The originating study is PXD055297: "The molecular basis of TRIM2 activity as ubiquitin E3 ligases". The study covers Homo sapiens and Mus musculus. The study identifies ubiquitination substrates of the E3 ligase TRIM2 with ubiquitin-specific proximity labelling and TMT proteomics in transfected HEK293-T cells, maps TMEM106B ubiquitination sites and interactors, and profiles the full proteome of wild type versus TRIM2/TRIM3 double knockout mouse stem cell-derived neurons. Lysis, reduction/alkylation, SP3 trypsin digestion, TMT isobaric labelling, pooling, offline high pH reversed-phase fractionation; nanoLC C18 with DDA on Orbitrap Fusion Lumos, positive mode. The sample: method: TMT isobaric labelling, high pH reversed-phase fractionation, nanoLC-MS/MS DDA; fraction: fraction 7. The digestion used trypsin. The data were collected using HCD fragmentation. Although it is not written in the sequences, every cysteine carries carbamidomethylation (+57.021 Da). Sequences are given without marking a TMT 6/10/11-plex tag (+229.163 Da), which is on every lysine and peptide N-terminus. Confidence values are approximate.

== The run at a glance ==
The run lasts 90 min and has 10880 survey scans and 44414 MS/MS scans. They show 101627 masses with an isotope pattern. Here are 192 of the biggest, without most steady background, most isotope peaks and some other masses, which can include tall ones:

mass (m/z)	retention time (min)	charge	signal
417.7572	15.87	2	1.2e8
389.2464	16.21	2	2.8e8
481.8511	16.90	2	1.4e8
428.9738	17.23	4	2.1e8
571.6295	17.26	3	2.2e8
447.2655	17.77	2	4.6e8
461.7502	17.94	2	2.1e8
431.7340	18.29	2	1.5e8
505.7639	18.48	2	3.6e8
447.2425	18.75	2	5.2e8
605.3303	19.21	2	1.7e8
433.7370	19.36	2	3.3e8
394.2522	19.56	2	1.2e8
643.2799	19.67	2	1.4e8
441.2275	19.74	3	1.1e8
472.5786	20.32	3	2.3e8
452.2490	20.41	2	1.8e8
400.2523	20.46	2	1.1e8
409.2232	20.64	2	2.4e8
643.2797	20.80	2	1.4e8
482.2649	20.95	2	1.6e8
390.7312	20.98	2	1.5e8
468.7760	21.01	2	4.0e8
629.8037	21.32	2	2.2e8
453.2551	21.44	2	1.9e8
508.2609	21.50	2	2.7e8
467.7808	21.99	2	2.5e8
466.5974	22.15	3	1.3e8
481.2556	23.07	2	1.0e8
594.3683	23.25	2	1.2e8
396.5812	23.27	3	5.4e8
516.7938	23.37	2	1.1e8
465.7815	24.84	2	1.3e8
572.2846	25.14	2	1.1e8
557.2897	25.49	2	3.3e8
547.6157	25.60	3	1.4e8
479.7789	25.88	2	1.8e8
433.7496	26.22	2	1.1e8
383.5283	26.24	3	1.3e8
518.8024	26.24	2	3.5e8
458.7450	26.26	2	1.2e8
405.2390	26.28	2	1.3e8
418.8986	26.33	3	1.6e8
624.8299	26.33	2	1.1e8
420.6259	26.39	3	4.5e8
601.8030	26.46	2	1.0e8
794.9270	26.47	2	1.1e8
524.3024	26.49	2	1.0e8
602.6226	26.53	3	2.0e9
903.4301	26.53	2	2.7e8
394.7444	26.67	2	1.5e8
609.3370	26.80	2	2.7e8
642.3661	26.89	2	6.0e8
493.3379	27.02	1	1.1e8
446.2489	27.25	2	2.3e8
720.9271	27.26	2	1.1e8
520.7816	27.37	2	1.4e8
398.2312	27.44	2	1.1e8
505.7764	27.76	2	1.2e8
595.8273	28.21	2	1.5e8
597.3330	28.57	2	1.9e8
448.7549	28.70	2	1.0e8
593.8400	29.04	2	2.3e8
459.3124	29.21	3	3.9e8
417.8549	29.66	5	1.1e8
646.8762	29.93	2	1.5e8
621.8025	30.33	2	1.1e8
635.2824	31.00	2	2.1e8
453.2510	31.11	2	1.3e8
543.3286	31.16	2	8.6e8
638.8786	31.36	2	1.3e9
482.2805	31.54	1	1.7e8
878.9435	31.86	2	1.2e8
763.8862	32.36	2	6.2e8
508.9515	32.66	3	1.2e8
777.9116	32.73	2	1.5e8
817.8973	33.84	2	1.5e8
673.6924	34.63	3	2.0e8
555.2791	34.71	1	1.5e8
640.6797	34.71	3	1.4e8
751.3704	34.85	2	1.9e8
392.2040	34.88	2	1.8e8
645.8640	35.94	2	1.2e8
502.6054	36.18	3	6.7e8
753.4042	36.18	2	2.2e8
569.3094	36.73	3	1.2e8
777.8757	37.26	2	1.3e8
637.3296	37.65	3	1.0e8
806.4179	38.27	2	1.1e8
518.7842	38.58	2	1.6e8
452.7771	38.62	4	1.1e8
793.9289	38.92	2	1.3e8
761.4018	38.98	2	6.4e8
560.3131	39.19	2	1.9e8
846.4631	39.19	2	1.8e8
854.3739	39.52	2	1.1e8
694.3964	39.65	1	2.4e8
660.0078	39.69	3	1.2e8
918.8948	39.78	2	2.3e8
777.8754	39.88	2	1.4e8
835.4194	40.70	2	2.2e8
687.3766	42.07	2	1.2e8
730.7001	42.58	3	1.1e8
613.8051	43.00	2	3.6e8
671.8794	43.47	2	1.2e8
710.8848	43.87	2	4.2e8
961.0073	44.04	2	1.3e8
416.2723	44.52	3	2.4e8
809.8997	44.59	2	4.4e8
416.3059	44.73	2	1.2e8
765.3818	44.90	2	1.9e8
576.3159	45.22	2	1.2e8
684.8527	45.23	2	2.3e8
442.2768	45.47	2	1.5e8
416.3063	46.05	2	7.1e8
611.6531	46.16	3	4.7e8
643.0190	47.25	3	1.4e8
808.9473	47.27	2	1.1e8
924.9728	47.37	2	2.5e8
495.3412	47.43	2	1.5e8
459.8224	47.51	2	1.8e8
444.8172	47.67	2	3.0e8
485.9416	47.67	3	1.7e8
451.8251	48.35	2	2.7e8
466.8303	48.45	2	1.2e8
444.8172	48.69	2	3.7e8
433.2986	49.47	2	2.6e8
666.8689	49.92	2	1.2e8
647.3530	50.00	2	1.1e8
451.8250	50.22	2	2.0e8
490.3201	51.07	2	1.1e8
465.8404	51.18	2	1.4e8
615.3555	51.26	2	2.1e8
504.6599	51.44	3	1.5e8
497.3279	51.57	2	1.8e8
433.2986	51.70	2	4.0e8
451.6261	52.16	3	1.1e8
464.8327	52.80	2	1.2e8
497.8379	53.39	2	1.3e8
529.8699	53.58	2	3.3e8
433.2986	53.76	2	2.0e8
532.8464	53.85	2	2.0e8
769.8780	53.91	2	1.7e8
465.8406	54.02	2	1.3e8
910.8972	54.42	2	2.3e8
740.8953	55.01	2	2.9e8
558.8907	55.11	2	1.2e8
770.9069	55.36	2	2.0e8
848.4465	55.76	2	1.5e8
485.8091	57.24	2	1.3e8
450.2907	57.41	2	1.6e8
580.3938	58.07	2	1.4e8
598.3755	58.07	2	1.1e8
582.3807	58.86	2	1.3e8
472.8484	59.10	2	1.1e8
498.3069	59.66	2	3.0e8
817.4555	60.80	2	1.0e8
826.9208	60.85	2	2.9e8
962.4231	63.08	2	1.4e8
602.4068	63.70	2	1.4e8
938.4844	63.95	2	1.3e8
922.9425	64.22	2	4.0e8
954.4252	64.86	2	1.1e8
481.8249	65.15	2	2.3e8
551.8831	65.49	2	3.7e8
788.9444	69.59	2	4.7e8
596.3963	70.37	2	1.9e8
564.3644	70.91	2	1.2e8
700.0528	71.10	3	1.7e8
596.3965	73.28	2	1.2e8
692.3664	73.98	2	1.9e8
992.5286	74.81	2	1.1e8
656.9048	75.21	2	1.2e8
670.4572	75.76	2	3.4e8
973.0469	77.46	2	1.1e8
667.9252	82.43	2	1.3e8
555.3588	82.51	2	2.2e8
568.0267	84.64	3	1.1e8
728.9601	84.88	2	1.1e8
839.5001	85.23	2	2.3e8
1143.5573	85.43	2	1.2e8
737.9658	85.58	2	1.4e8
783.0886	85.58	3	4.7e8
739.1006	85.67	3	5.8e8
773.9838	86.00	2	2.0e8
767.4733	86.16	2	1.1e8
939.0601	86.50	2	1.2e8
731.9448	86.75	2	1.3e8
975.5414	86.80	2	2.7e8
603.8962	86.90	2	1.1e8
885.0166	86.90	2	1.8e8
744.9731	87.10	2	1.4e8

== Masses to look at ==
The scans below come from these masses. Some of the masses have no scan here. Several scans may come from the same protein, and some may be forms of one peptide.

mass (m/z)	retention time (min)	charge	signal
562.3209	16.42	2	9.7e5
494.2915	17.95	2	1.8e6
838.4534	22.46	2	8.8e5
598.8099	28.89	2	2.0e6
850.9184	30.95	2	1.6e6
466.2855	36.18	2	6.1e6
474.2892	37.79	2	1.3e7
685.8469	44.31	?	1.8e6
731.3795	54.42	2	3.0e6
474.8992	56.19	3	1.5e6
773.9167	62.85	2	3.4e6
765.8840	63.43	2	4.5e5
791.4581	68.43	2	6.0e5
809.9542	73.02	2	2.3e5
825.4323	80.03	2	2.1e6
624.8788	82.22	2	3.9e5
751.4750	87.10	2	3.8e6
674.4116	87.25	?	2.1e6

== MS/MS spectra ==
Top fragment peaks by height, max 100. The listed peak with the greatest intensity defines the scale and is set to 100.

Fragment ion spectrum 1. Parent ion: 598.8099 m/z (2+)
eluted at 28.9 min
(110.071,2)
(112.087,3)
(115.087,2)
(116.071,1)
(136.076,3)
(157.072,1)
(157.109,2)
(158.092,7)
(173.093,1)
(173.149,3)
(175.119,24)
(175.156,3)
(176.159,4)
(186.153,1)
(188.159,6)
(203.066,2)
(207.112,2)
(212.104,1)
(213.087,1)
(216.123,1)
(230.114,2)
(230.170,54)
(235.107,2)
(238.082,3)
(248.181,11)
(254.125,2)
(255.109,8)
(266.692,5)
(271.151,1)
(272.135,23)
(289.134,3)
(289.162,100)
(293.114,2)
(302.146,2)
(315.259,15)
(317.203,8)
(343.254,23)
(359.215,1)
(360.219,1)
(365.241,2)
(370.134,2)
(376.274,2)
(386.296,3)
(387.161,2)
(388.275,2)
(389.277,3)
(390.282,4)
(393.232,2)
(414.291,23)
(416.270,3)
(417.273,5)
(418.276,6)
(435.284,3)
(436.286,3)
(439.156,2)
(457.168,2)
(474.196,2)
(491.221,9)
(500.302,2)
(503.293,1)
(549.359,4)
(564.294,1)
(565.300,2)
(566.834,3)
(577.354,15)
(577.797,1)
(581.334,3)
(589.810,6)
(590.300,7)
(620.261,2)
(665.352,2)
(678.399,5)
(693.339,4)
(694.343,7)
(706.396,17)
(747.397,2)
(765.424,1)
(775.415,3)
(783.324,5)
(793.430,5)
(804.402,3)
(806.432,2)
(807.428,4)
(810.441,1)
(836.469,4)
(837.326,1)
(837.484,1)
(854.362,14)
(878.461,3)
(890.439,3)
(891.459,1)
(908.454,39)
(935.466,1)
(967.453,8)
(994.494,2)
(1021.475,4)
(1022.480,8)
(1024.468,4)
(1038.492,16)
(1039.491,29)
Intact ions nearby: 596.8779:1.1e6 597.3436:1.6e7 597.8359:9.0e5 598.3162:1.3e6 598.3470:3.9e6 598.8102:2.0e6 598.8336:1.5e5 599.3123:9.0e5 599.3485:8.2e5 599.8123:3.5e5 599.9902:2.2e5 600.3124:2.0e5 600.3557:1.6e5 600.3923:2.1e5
Best candidate: LAYESDNR
ID confidence: confident, 99%
Could also be: none in contention
Peak annotations: 289.16: y2+, 230.17: cleaved tag, 908.45: b6+, 175.12: y1+, 272.14: y2-NH3+, 414.29: b2+, 343.25: b1+, 706.40: b4+, 315.26: a1+, 577.35: b3+, 854.36: y7+, 491.22: y4+, 158.09: y1-NH3+, 590.30: precursor-NH3++, 783.32: y6+, 678.40: a4+, 793.43: b5+, 549.36: a3+, 386.30: a2+, 112.09: R-NH3 immonium, 775.42: b5-H2O+, 136.08: Y immonium, 890.44: b6-H2O+, 620.26: y5+, 474.20: y4-NH3+, 293.11: internal-YE, 207.11: internal-AY-CO, 387.16: y3-NH3+, 235.11: internal-AY, 203.07: internal-SD, 157.11: y1-H2O+, 271.15: y2-H2O+

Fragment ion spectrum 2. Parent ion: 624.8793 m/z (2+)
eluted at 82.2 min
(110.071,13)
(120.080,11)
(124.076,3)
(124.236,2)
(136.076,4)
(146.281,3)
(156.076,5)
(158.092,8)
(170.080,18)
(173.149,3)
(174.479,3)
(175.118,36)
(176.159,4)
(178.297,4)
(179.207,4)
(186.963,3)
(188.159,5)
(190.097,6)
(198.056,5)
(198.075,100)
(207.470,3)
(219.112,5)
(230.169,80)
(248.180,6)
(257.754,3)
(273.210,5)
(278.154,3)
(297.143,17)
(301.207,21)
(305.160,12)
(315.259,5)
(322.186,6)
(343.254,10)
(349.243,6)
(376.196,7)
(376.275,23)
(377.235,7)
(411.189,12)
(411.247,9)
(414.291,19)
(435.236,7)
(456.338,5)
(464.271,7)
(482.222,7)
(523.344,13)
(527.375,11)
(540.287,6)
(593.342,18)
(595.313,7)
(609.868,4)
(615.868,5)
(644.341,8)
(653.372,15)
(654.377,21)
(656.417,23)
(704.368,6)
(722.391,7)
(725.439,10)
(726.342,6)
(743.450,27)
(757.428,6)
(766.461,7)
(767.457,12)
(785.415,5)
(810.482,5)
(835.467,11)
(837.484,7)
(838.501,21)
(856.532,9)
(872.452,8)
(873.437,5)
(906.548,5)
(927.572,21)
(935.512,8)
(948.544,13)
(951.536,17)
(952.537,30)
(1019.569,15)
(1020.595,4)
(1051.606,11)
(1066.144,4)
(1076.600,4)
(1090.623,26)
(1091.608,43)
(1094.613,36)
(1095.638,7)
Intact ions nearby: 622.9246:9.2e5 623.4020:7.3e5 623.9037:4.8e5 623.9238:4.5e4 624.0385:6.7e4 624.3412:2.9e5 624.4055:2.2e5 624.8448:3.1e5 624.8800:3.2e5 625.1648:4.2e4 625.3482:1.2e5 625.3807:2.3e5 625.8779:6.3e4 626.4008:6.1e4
Best candidate: AILESIAFR
ID confidence: confident, 99%
Could also be: none in contention
Peak annotations: 230.17: cleaved tag, 175.12: y1+, 743.45: b5+, 656.42: b4+, 301.21: b1+, 927.57: b7+, 414.29: b2+, 593.34: y5+, 948.54: y8+, 305.16: y2-NH3+, 527.38: b3+, 835.47: y7+, 120.08: F immonium, 725.44: b5-H2O+, 856.53: b6+, 158.09: y1-NH3+, 376.20: y3-NH3+, 704.37: y6-H2O+, 322.19: y2+, 273.21: a1+, 615.87: precursor-H2O++

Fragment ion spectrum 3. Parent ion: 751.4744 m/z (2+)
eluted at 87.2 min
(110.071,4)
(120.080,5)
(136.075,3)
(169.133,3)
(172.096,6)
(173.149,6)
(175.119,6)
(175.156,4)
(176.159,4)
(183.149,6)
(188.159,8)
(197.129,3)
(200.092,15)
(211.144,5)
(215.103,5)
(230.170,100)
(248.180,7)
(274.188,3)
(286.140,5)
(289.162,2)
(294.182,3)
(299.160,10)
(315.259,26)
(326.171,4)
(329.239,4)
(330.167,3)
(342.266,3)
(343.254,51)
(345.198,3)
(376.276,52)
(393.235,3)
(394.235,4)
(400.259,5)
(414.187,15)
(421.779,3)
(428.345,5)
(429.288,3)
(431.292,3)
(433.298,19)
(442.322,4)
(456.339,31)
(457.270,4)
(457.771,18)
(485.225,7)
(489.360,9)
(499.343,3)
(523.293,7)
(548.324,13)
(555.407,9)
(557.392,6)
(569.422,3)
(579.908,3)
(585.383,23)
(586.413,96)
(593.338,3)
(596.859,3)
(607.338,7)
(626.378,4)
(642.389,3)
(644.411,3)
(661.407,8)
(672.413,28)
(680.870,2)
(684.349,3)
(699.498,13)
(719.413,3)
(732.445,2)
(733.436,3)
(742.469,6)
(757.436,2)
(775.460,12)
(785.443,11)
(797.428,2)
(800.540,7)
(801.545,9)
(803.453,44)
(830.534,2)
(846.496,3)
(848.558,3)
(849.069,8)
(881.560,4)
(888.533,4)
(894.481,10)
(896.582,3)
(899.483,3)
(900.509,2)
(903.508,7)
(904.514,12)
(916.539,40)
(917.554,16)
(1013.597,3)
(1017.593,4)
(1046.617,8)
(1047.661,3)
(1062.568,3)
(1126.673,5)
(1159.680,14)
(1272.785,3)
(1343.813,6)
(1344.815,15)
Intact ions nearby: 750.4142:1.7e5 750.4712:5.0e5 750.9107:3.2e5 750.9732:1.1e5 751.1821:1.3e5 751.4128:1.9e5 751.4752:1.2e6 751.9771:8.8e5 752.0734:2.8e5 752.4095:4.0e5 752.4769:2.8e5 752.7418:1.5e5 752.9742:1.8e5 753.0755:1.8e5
Best candidate: LLESMIPIK
ID confidence: confident, 99%
Could also be: none in contention
Peak annotations: 230.17: cleaved tag, 586.41: y3+, 376.28: y1+, 343.25: b1+, 803.45: b5+, 916.54: b6+, 456.34: b2+, 672.41: b4+, 315.26: a1+, 585.38: b3+, 699.50: y4+, 775.46: a5+, 785.44: b5-H2O+, 489.36: y2+, 1046.62: y7+, 742.47: precursor-H2O++, 183.15: internal-IP-CO, 1126.67: b8+, 428.35: a2+, 211.14: internal-IP, 1013.60: b7+, 330.17: internal-LES, 830.53: y5+

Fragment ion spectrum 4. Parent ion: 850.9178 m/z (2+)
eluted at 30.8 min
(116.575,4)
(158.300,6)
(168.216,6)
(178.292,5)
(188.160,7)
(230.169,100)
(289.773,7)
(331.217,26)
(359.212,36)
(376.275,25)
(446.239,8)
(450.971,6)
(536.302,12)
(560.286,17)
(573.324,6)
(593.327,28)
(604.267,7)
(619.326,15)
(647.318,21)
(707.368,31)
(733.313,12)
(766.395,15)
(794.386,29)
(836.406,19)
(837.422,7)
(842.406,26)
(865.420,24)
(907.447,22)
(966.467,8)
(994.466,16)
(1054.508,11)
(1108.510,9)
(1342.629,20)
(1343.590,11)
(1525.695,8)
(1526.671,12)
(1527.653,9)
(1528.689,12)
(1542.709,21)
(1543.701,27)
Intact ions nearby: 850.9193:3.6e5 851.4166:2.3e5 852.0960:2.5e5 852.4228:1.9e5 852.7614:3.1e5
Best candidate: ESNSFAENGCK
ID confidence: confident, 99%
Could also be: none in contention
Peak annotations: 230.17: cleaved tag, 359.21: b1+, 707.37: y4+, 794.39: b5+, 593.33: y3+, 331.22: a1+, 842.41: precursor-NH3++, 376.28: y1+, 865.42: b6+, 907.45: y6+, 647.32: b4+, 1342.63: y10+, 836.41: y5+, 560.29: b3+, 994.47: b7+, 619.33: a4+, 766.40: a5+, 536.30: y2+, 1054.51: y7+, 1108.51: b8+, 446.24: b2+, 966.47: a7+, 837.42: a6+

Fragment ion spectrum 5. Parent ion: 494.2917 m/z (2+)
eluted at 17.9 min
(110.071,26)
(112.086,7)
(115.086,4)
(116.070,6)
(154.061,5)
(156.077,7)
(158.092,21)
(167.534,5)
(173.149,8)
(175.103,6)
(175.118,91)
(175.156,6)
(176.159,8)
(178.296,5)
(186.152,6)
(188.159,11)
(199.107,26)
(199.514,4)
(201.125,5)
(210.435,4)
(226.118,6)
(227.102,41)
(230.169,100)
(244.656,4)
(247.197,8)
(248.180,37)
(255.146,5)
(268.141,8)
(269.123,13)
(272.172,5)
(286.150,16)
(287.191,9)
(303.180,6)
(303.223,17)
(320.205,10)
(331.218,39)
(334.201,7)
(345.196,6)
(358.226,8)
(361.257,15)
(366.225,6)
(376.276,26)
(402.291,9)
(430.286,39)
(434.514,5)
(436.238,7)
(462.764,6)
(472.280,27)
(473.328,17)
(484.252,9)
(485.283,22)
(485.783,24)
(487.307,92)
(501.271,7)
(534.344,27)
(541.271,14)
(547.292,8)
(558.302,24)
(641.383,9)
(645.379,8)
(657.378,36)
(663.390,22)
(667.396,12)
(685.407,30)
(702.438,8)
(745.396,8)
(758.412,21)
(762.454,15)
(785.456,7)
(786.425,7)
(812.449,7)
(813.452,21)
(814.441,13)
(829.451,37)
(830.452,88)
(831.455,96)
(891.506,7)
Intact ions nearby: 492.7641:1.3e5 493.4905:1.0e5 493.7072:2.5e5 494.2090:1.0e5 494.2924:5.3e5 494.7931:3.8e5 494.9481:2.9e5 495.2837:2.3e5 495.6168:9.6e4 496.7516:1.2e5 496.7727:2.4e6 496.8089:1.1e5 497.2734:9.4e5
Best candidate: TVGPTQR
ID confidence: fairly confident, 90%
Could also be: none in contention
Peak annotations: 230.17: cleaved tag, 487.31: b3+, 175.12: y1+, 331.22: b1+, 430.29: b2+, 657.38: y6+, 685.41: b5+, 485.78: precursor-NH3++, 558.30: y5+, 485.28: precursor-H2O++, 813.45: b6+, 158.09: y1-NH3+, 303.22: a1+, 286.15: y2-NH3+, 541.27: y5-NH3+, 667.40: b5-H2O+, 402.29: a2+, 484.25: y4-NH3+, 501.27: y4+, 112.09: R-NH3 immonium, 303.18: y2+

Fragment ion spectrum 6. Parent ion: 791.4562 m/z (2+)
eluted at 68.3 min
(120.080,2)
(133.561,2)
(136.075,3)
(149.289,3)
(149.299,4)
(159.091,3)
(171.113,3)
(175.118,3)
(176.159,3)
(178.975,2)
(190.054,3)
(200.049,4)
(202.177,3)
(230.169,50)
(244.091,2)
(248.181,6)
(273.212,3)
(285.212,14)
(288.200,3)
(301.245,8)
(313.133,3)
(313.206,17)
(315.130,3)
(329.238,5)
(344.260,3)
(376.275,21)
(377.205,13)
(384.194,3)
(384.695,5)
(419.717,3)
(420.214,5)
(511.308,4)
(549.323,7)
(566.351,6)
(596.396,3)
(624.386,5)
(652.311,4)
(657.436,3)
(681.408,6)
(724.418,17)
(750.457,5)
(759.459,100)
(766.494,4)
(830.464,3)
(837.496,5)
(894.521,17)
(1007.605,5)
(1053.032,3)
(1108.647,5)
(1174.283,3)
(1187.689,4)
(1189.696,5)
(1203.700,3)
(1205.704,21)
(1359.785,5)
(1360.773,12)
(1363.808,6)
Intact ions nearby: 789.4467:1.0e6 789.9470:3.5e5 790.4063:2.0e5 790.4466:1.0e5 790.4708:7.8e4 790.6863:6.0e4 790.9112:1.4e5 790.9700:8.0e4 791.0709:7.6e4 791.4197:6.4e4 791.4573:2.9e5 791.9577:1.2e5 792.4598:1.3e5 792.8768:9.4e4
Best candidate: M[Oxidation]PTLGLGTW[Trp->Kynurenin]K
ID confidence: fairly confident, 90%
Could also be: none in contention
Peak annotations: 759.46: precursor-CH4SO++, 230.17: cleaved tag, 376.28: y1+, 1205.70: y9+, 724.42: y4+, 894.52: y6+, 377.21: b1+, 549.32: y2-NH3+, 566.35: y2+, 681.41: b5-CH4SO+, 624.39: b4-CH4SO+, 1108.65: y8+, 1007.61: y7+, 837.50: y5+, 1187.69: y9-H2O+, 511.31: b3-CH4SO+, 159.09: W immonium

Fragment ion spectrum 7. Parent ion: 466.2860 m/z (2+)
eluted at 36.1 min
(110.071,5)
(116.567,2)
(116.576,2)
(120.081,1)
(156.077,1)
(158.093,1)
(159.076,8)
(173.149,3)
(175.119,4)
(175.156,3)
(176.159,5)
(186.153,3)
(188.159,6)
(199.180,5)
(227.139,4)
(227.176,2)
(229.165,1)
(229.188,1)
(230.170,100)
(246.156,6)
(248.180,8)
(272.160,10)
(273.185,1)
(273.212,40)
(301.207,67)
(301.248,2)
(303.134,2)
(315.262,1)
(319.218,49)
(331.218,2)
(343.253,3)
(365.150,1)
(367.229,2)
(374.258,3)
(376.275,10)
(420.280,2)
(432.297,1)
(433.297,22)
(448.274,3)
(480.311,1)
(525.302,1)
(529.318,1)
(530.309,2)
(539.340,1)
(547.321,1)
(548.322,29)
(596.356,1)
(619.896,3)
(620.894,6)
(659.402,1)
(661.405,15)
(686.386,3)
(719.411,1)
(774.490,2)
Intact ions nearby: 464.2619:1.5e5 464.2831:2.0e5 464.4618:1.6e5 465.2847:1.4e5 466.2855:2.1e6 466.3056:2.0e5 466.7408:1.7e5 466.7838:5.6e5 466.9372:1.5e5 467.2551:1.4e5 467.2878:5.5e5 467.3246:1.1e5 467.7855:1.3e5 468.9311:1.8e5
Best candidate: unknown

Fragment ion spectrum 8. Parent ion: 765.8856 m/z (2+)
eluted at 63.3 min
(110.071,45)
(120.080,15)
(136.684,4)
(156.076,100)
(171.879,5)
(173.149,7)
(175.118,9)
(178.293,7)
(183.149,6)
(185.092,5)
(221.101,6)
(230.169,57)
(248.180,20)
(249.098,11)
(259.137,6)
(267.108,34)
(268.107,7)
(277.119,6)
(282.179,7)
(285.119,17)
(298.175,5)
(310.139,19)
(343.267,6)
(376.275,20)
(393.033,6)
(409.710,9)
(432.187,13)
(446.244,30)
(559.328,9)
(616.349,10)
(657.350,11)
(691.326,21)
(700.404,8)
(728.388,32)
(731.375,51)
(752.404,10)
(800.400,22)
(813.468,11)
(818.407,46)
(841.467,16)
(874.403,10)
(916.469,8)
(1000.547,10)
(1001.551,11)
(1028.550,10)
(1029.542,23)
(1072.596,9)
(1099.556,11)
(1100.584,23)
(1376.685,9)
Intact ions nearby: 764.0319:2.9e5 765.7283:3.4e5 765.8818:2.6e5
Best candidate: TDLGDSPLAFEH
ID confidence: confident, 99%
Could also be: none in contention
Peak annotations: 156.08: y1+, 230.17: cleaved tag, 731.38: b5+, 818.41: b6+, 110.07: H immonium, 267.11: y2-H2O+, 446.24: b2+, 285.12: y2+, 120.08: F immonium, 432.19: y3+, 1001.55: a8+ 13C, 616.35: b4+, 1028.55: b8+, 1000.55: a8+, 559.33: b3+, 282.18: internal-PLA, 277.12: internal-FE, 298.18: internal-SPL, 185.09: internal-SP

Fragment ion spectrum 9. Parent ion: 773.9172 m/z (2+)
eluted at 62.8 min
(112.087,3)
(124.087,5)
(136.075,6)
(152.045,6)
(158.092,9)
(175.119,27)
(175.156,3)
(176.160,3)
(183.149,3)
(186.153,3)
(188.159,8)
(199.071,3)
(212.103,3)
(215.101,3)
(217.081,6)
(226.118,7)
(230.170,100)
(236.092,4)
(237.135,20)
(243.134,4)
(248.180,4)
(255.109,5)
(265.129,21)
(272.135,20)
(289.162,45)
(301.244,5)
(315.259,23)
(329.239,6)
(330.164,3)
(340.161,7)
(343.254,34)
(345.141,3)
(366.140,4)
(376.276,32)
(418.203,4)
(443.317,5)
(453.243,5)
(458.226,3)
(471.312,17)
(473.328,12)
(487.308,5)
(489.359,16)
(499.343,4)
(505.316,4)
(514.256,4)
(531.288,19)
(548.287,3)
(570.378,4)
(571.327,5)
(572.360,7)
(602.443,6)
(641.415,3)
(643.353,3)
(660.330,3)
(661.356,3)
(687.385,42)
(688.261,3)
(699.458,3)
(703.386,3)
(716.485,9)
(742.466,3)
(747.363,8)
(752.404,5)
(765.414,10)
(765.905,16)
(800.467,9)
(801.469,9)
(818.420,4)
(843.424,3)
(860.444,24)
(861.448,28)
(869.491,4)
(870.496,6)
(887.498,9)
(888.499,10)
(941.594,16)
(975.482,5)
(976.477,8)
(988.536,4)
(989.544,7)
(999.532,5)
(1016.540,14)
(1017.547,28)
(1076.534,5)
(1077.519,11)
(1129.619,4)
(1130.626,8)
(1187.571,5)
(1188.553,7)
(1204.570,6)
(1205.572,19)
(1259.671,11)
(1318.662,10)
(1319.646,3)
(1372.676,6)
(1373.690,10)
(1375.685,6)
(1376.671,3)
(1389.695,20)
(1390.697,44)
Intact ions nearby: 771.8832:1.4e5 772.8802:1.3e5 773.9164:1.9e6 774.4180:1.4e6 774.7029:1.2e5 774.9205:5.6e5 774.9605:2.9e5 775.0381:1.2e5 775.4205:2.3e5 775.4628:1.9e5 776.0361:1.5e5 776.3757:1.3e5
Best candidate: LQTDISELENR
ID confidence: confident, 99%
Could also be: none in contention
Peak annotations: 230.17: cleaved tag, 289.16: y2+, 687.39: b4+, 343.25: b1+, 175.12: y1+, 860.44: y7+, 315.26: a1+, 272.14: y2-NH3+, 531.29: y4+, 471.31: b2+, 1016.54: b7+, 801.47: b5+ 13C, 800.47: b5+, 158.09: y1-NH3+, 887.50: b6+, 747.36: y6+, 572.36: b3+, 1204.57: y10+, 975.48: y8+, 443.32: a2+, 1129.62: b8+, 869.49: b6-H2O+, 418.20: y3+, 514.26: y4-NH3+, 660.33: y5+, 345.14: internal-QTD, 843.42: y7-NH3+, 112.09: R-NH3 immonium, 458.23: internal-QTDI, 330.16: internal-TDI

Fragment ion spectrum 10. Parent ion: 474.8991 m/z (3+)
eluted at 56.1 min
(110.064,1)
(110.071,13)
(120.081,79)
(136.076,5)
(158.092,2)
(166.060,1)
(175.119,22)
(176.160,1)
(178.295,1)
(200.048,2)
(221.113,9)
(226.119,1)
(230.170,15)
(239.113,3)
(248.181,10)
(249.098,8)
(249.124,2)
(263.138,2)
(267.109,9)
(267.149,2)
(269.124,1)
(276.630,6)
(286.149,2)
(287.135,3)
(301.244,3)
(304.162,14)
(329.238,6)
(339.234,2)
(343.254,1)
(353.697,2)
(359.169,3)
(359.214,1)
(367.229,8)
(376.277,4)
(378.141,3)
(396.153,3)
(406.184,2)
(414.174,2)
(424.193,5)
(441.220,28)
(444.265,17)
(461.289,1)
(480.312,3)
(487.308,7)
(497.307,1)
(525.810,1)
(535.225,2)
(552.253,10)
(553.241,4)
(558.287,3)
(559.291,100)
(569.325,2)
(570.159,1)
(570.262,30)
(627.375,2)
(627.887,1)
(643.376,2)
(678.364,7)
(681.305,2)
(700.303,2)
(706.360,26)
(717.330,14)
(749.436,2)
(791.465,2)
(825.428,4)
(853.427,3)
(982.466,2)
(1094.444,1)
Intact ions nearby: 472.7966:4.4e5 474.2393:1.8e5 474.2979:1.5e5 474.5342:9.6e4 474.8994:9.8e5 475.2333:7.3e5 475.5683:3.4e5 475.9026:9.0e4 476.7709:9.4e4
Best candidate: VDDFFEHER
ID confidence: confident, 99%
Could also be: none in contention
Peak annotations: 559.29: b3+, 120.08: F immonium, 570.26: y4+, 441.22: y3+, 706.36: b4+, 175.12: y1+, 444.27: b2+, 230.17: cleaved tag, 717.33: y5+, 304.16: y2+, 110.07: H immonium, 552.25: y4-H2O+, 267.11: internal-EH, 221.11: y3++, 249.10: internal-EH-H2O, 678.36: a4+, 329.24: b1+, 276.63: y4-H2O++, 424.19: y3-NH3+, 825.43: a5+, 553.24: y4-NH3+, 301.24: a1+, 287.14: y2-NH3+, 853.43: b5+, 359.17: y5++, 378.14: internal-EHE-H2O, 396.15: internal-EHE, 239.11: internal-EH-CO, 414.17: internal-FEH, 158.09: y1-NH3+, 982.47: b6+, 700.30: y5-NH3+, 286.15: y2-H2O+, 1094.44: y8+

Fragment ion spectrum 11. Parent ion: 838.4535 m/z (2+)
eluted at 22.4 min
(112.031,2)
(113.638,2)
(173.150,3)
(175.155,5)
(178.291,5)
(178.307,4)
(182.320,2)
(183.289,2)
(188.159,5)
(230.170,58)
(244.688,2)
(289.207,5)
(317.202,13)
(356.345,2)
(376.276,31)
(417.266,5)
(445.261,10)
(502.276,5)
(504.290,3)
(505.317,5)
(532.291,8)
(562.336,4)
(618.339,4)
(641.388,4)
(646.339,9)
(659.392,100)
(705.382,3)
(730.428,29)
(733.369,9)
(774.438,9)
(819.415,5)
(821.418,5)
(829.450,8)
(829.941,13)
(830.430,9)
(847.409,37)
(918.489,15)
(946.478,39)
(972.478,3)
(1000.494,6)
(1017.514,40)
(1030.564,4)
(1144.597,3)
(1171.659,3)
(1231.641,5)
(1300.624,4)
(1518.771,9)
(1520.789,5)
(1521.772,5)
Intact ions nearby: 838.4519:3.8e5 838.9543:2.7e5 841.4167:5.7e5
Best candidate: SQSNSNVAPGEK
ID confidence: confident, 99%
Could also be: none in contention
Peak annotations: 659.39: y4+, 230.17: cleaved tag, 1017.51: b8+, 946.48: b7+, 847.41: b6+, 376.28: y1+, 730.43: y5+, 317.20: b1+, 829.94: precursor-NH3++, 445.26: b2+, 646.34: b4+, 733.37: b5+, 829.45: precursor-H2O++, 532.29: b3+, 1000.49: b8-NH3+, 417.27: a2+, 819.42: a6+, 505.32: y2+, 1231.64: y10+, 289.21: a1+, 562.34: y3+, 618.34: a4+, 1030.56: y8+, 641.39: y4-H2O+, 1300.62: b11+, 504.29: a3+

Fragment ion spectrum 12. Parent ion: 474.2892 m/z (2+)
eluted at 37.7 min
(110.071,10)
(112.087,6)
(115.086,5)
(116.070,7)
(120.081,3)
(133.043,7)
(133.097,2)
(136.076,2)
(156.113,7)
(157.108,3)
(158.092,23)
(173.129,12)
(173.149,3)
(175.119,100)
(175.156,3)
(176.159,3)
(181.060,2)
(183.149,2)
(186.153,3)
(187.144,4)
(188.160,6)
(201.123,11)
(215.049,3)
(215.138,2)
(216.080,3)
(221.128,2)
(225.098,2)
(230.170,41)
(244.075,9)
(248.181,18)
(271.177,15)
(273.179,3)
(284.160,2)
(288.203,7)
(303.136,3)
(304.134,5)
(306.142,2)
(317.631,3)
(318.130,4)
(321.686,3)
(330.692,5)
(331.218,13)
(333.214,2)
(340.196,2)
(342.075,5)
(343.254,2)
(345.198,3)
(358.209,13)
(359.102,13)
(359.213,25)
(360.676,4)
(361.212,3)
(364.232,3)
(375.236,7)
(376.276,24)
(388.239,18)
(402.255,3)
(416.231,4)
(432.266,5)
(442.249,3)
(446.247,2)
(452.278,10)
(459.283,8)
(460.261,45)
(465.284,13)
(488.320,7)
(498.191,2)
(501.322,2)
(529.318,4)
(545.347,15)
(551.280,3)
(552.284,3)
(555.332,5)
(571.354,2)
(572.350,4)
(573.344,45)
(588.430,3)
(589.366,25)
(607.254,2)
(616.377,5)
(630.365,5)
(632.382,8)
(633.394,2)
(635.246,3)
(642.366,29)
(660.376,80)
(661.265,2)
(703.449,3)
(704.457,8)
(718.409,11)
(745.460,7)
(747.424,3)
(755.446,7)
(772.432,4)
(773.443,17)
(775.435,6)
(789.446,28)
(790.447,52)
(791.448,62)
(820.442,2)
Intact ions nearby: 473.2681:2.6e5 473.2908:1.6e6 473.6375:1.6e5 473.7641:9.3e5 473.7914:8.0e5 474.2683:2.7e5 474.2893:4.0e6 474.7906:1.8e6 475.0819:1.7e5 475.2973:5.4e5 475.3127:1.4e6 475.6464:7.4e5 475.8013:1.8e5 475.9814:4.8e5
Best candidate: no reliable match

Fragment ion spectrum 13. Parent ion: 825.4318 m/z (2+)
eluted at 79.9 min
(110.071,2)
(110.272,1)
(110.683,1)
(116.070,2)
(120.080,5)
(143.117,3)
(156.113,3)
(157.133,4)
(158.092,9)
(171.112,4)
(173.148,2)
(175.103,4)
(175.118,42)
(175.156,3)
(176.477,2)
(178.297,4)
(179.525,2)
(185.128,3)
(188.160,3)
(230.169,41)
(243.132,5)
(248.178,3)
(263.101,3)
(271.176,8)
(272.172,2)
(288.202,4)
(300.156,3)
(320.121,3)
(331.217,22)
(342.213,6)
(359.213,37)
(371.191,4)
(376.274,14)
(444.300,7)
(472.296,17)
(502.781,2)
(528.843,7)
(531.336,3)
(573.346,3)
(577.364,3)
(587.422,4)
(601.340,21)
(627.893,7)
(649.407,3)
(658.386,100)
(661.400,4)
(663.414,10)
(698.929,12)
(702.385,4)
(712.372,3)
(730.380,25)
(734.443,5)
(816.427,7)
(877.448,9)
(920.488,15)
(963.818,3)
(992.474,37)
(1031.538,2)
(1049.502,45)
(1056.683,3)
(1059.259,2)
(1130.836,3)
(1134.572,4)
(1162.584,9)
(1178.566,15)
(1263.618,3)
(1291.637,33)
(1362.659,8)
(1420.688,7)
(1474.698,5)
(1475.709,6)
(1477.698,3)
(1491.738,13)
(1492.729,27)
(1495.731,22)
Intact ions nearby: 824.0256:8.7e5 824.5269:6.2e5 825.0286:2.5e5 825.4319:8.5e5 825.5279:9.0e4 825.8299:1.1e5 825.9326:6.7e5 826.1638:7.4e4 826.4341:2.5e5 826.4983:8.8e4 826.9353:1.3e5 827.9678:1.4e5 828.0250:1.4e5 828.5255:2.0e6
Best candidate: EIEEFDGLEALR
ID confidence: confident, 99%
Could also be: none in contention
Peak annotations: 658.39: y6+, 1049.50: b7+, 175.12: y1+, 230.17: cleaved tag, 359.21: b1+, 992.47: b6+, 730.38: b4+, 331.22: a1+, 601.34: b3+, 472.30: b2+, 1178.57: y10+, 920.49: y8+, 1162.58: b8+, 877.45: b5+, 158.09: y1-NH3+, 1362.66: b10+, 271.18: y2-NH3+, 816.43: precursor-H2O++, 444.30: a2+, 342.21: y3-NH3+, 243.13: internal-IE, 120.08: F immonium, 702.39: a4+, 157.13: internal-AL-CO, 288.20: y2+, 371.19: internal-GLEA, 171.11: internal-GL, 185.13: internal-AL, 573.35: a3+, 300.16: internal-GLE, 263.10: internal-FD, 143.12: internal-GL-CO, 320.12: internal-FDG, 712.37: b4-H2O+

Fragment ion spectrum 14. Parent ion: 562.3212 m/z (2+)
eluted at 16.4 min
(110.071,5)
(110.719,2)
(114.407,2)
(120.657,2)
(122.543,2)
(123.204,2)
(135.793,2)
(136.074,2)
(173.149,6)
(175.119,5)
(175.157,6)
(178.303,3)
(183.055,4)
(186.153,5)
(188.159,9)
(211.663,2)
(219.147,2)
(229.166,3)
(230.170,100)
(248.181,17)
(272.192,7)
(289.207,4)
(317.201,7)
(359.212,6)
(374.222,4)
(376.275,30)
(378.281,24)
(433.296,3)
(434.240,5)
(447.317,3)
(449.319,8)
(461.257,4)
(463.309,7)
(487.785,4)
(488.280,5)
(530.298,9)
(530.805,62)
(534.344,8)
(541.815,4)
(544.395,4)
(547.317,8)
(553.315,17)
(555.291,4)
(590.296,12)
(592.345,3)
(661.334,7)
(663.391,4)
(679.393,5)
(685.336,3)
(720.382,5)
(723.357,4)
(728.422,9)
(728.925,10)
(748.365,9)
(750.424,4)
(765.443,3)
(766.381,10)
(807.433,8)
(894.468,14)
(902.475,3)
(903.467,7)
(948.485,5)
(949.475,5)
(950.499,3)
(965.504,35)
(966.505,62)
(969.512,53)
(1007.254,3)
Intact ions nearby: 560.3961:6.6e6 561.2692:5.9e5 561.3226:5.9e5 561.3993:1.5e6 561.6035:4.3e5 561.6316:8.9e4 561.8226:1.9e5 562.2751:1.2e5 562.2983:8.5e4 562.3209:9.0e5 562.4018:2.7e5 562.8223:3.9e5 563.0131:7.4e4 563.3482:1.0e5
Best candidate: SGSEASK
ID confidence: confident, 99%
Could also be: none in contention
Peak annotations: 230.17: cleaved tag, 376.28: y1+, 553.32: precursor-H2O++, 590.30: b4+, 748.37: b6+, 807.43: y6+, 534.34: y3+, 463.31: y2+, 317.20: b1+, 661.33: b5+, 750.42: y5+, 374.22: b2+, 461.26: b3+, 289.21: a1+, 663.39: y4+

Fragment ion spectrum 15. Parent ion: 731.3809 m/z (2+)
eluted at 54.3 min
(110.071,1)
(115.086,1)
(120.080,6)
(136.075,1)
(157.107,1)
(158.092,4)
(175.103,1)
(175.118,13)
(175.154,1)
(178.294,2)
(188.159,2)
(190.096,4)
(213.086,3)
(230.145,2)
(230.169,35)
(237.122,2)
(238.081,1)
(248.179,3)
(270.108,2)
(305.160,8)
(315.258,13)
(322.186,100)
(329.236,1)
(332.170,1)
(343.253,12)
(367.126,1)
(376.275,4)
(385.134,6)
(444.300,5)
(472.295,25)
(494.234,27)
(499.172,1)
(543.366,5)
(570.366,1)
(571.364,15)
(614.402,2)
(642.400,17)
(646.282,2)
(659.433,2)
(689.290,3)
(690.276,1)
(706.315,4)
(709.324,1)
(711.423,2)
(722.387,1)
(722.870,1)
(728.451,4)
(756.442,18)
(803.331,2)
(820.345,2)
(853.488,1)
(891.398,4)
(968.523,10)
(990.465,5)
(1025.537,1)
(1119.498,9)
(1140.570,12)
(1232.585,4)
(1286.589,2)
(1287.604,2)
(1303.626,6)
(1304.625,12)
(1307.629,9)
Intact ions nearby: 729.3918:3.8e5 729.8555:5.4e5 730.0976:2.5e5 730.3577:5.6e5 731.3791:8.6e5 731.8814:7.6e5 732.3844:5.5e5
Best candidate: IEVANPDGDFR
ID confidence: confident, 99%
Could also be: none in contention
Peak annotations: 322.19: y2+, 230.17: cleaved tag, 494.23: y4+, 472.30: b2+, 756.44: b5+, 642.40: b4+, 571.36: b3+, 315.26: a1+, 175.12: y1+, 343.25: b1+, 1140.57: b9+, 968.52: b7+, 1119.50: y10+, 305.16: y2-NH3+, 385.13: internal-PDGD, 120.08: F immonium, 990.47: y9+, 444.30: a2+, 543.37: a3+, 706.32: y6+, 158.09: y1-NH3+, 728.45: a5+, 891.40: y8+, 689.29: y6-NH3+, 213.09: internal-PD, 270.11: internal-PDG, 614.40: a4+, 803.33: y7-NH3+, 853.49: b6+, 157.11: y1-H2O+, 1025.54: b8+, 722.87: precursor-NH3++

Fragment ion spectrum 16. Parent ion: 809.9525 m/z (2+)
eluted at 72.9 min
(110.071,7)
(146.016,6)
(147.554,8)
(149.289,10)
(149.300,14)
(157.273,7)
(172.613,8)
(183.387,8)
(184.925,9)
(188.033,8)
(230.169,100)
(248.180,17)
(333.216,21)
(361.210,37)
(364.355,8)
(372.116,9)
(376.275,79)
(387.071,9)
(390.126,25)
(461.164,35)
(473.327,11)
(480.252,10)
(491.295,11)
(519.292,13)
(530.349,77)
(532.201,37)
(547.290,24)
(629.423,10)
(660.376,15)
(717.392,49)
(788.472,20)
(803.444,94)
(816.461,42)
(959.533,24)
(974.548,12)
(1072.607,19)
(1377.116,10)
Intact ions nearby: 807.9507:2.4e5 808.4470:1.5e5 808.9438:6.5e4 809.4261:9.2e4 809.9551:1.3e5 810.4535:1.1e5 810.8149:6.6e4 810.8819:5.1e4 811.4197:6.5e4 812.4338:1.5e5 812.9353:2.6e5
Best candidate: MWLGVPSQDK
ID confidence: confident, 99%
Could also be: none in contention
Peak annotations: 230.17: cleaved tag, 803.44: y5+, 376.28: y1+, 717.39: b4+, 816.46: b5+, 361.21: b1+, 959.53: y7+, 547.29: b2+, 333.22: a1+, 788.47: a5+, 1072.61: y8+, 660.38: b3+, 519.29: a2+

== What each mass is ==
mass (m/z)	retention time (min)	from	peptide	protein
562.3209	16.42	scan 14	SGSEASK	Cdk13 (or a close relative)
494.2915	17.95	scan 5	TVGPTQR	Yipf3
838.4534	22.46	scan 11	SQSNSNVAPGEK	Cdk13
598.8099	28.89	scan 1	LAYESDNR	Ttc19
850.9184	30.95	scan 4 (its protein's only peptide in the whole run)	ESNSFAENGCK	Sc5d (rests on one peptide)
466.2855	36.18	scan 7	unknown	-
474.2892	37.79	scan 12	unknown	-
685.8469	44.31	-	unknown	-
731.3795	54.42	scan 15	IEVANPDGDFR	Sorl1
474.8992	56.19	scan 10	VDDFFEHER	Snx6 (or a close relative)
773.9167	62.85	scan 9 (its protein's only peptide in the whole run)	LQTDISELENR	Lztfl1 (rests on one peptide)
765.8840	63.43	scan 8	TDLGDSPLAFEH	Sorl1
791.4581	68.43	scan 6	M[Oxidation]PTLGLGTW[Trp->Kynurenin]K	Akr1b1
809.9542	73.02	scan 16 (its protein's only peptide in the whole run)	MWLGVPSQDK	Xpo6 (rests on one peptide)
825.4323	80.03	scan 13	EIEEFDGLEALR	Rangap1
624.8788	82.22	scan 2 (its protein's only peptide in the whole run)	AILESIAFR	Gk5 (rests on one peptide)
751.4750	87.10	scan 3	LLESMIPIK	Yipf3
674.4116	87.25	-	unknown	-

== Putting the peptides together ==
- Scans 3 and 5: 2 peptides of Protein YIPF3 (Yipf3, Q3UDR8). These scans cover residues 130-138 and 265-271 of its 347 residues.
- Scans 8 and 15: 2 peptides of Sortilin-related receptor (Sorl1, O88307). These scans cover residues 856-866 and 1825-1836 of its 2215 residues.
- Scans 11 and 14: 2 peptides of Isoform 2 of Cyclin-dependent kinase 13 (Cdk13, Q69ZA1-2). These scans cover residues 224-230 and 1070-1081 of its 1451 residues. 1 of the peptides could also come from a close relative.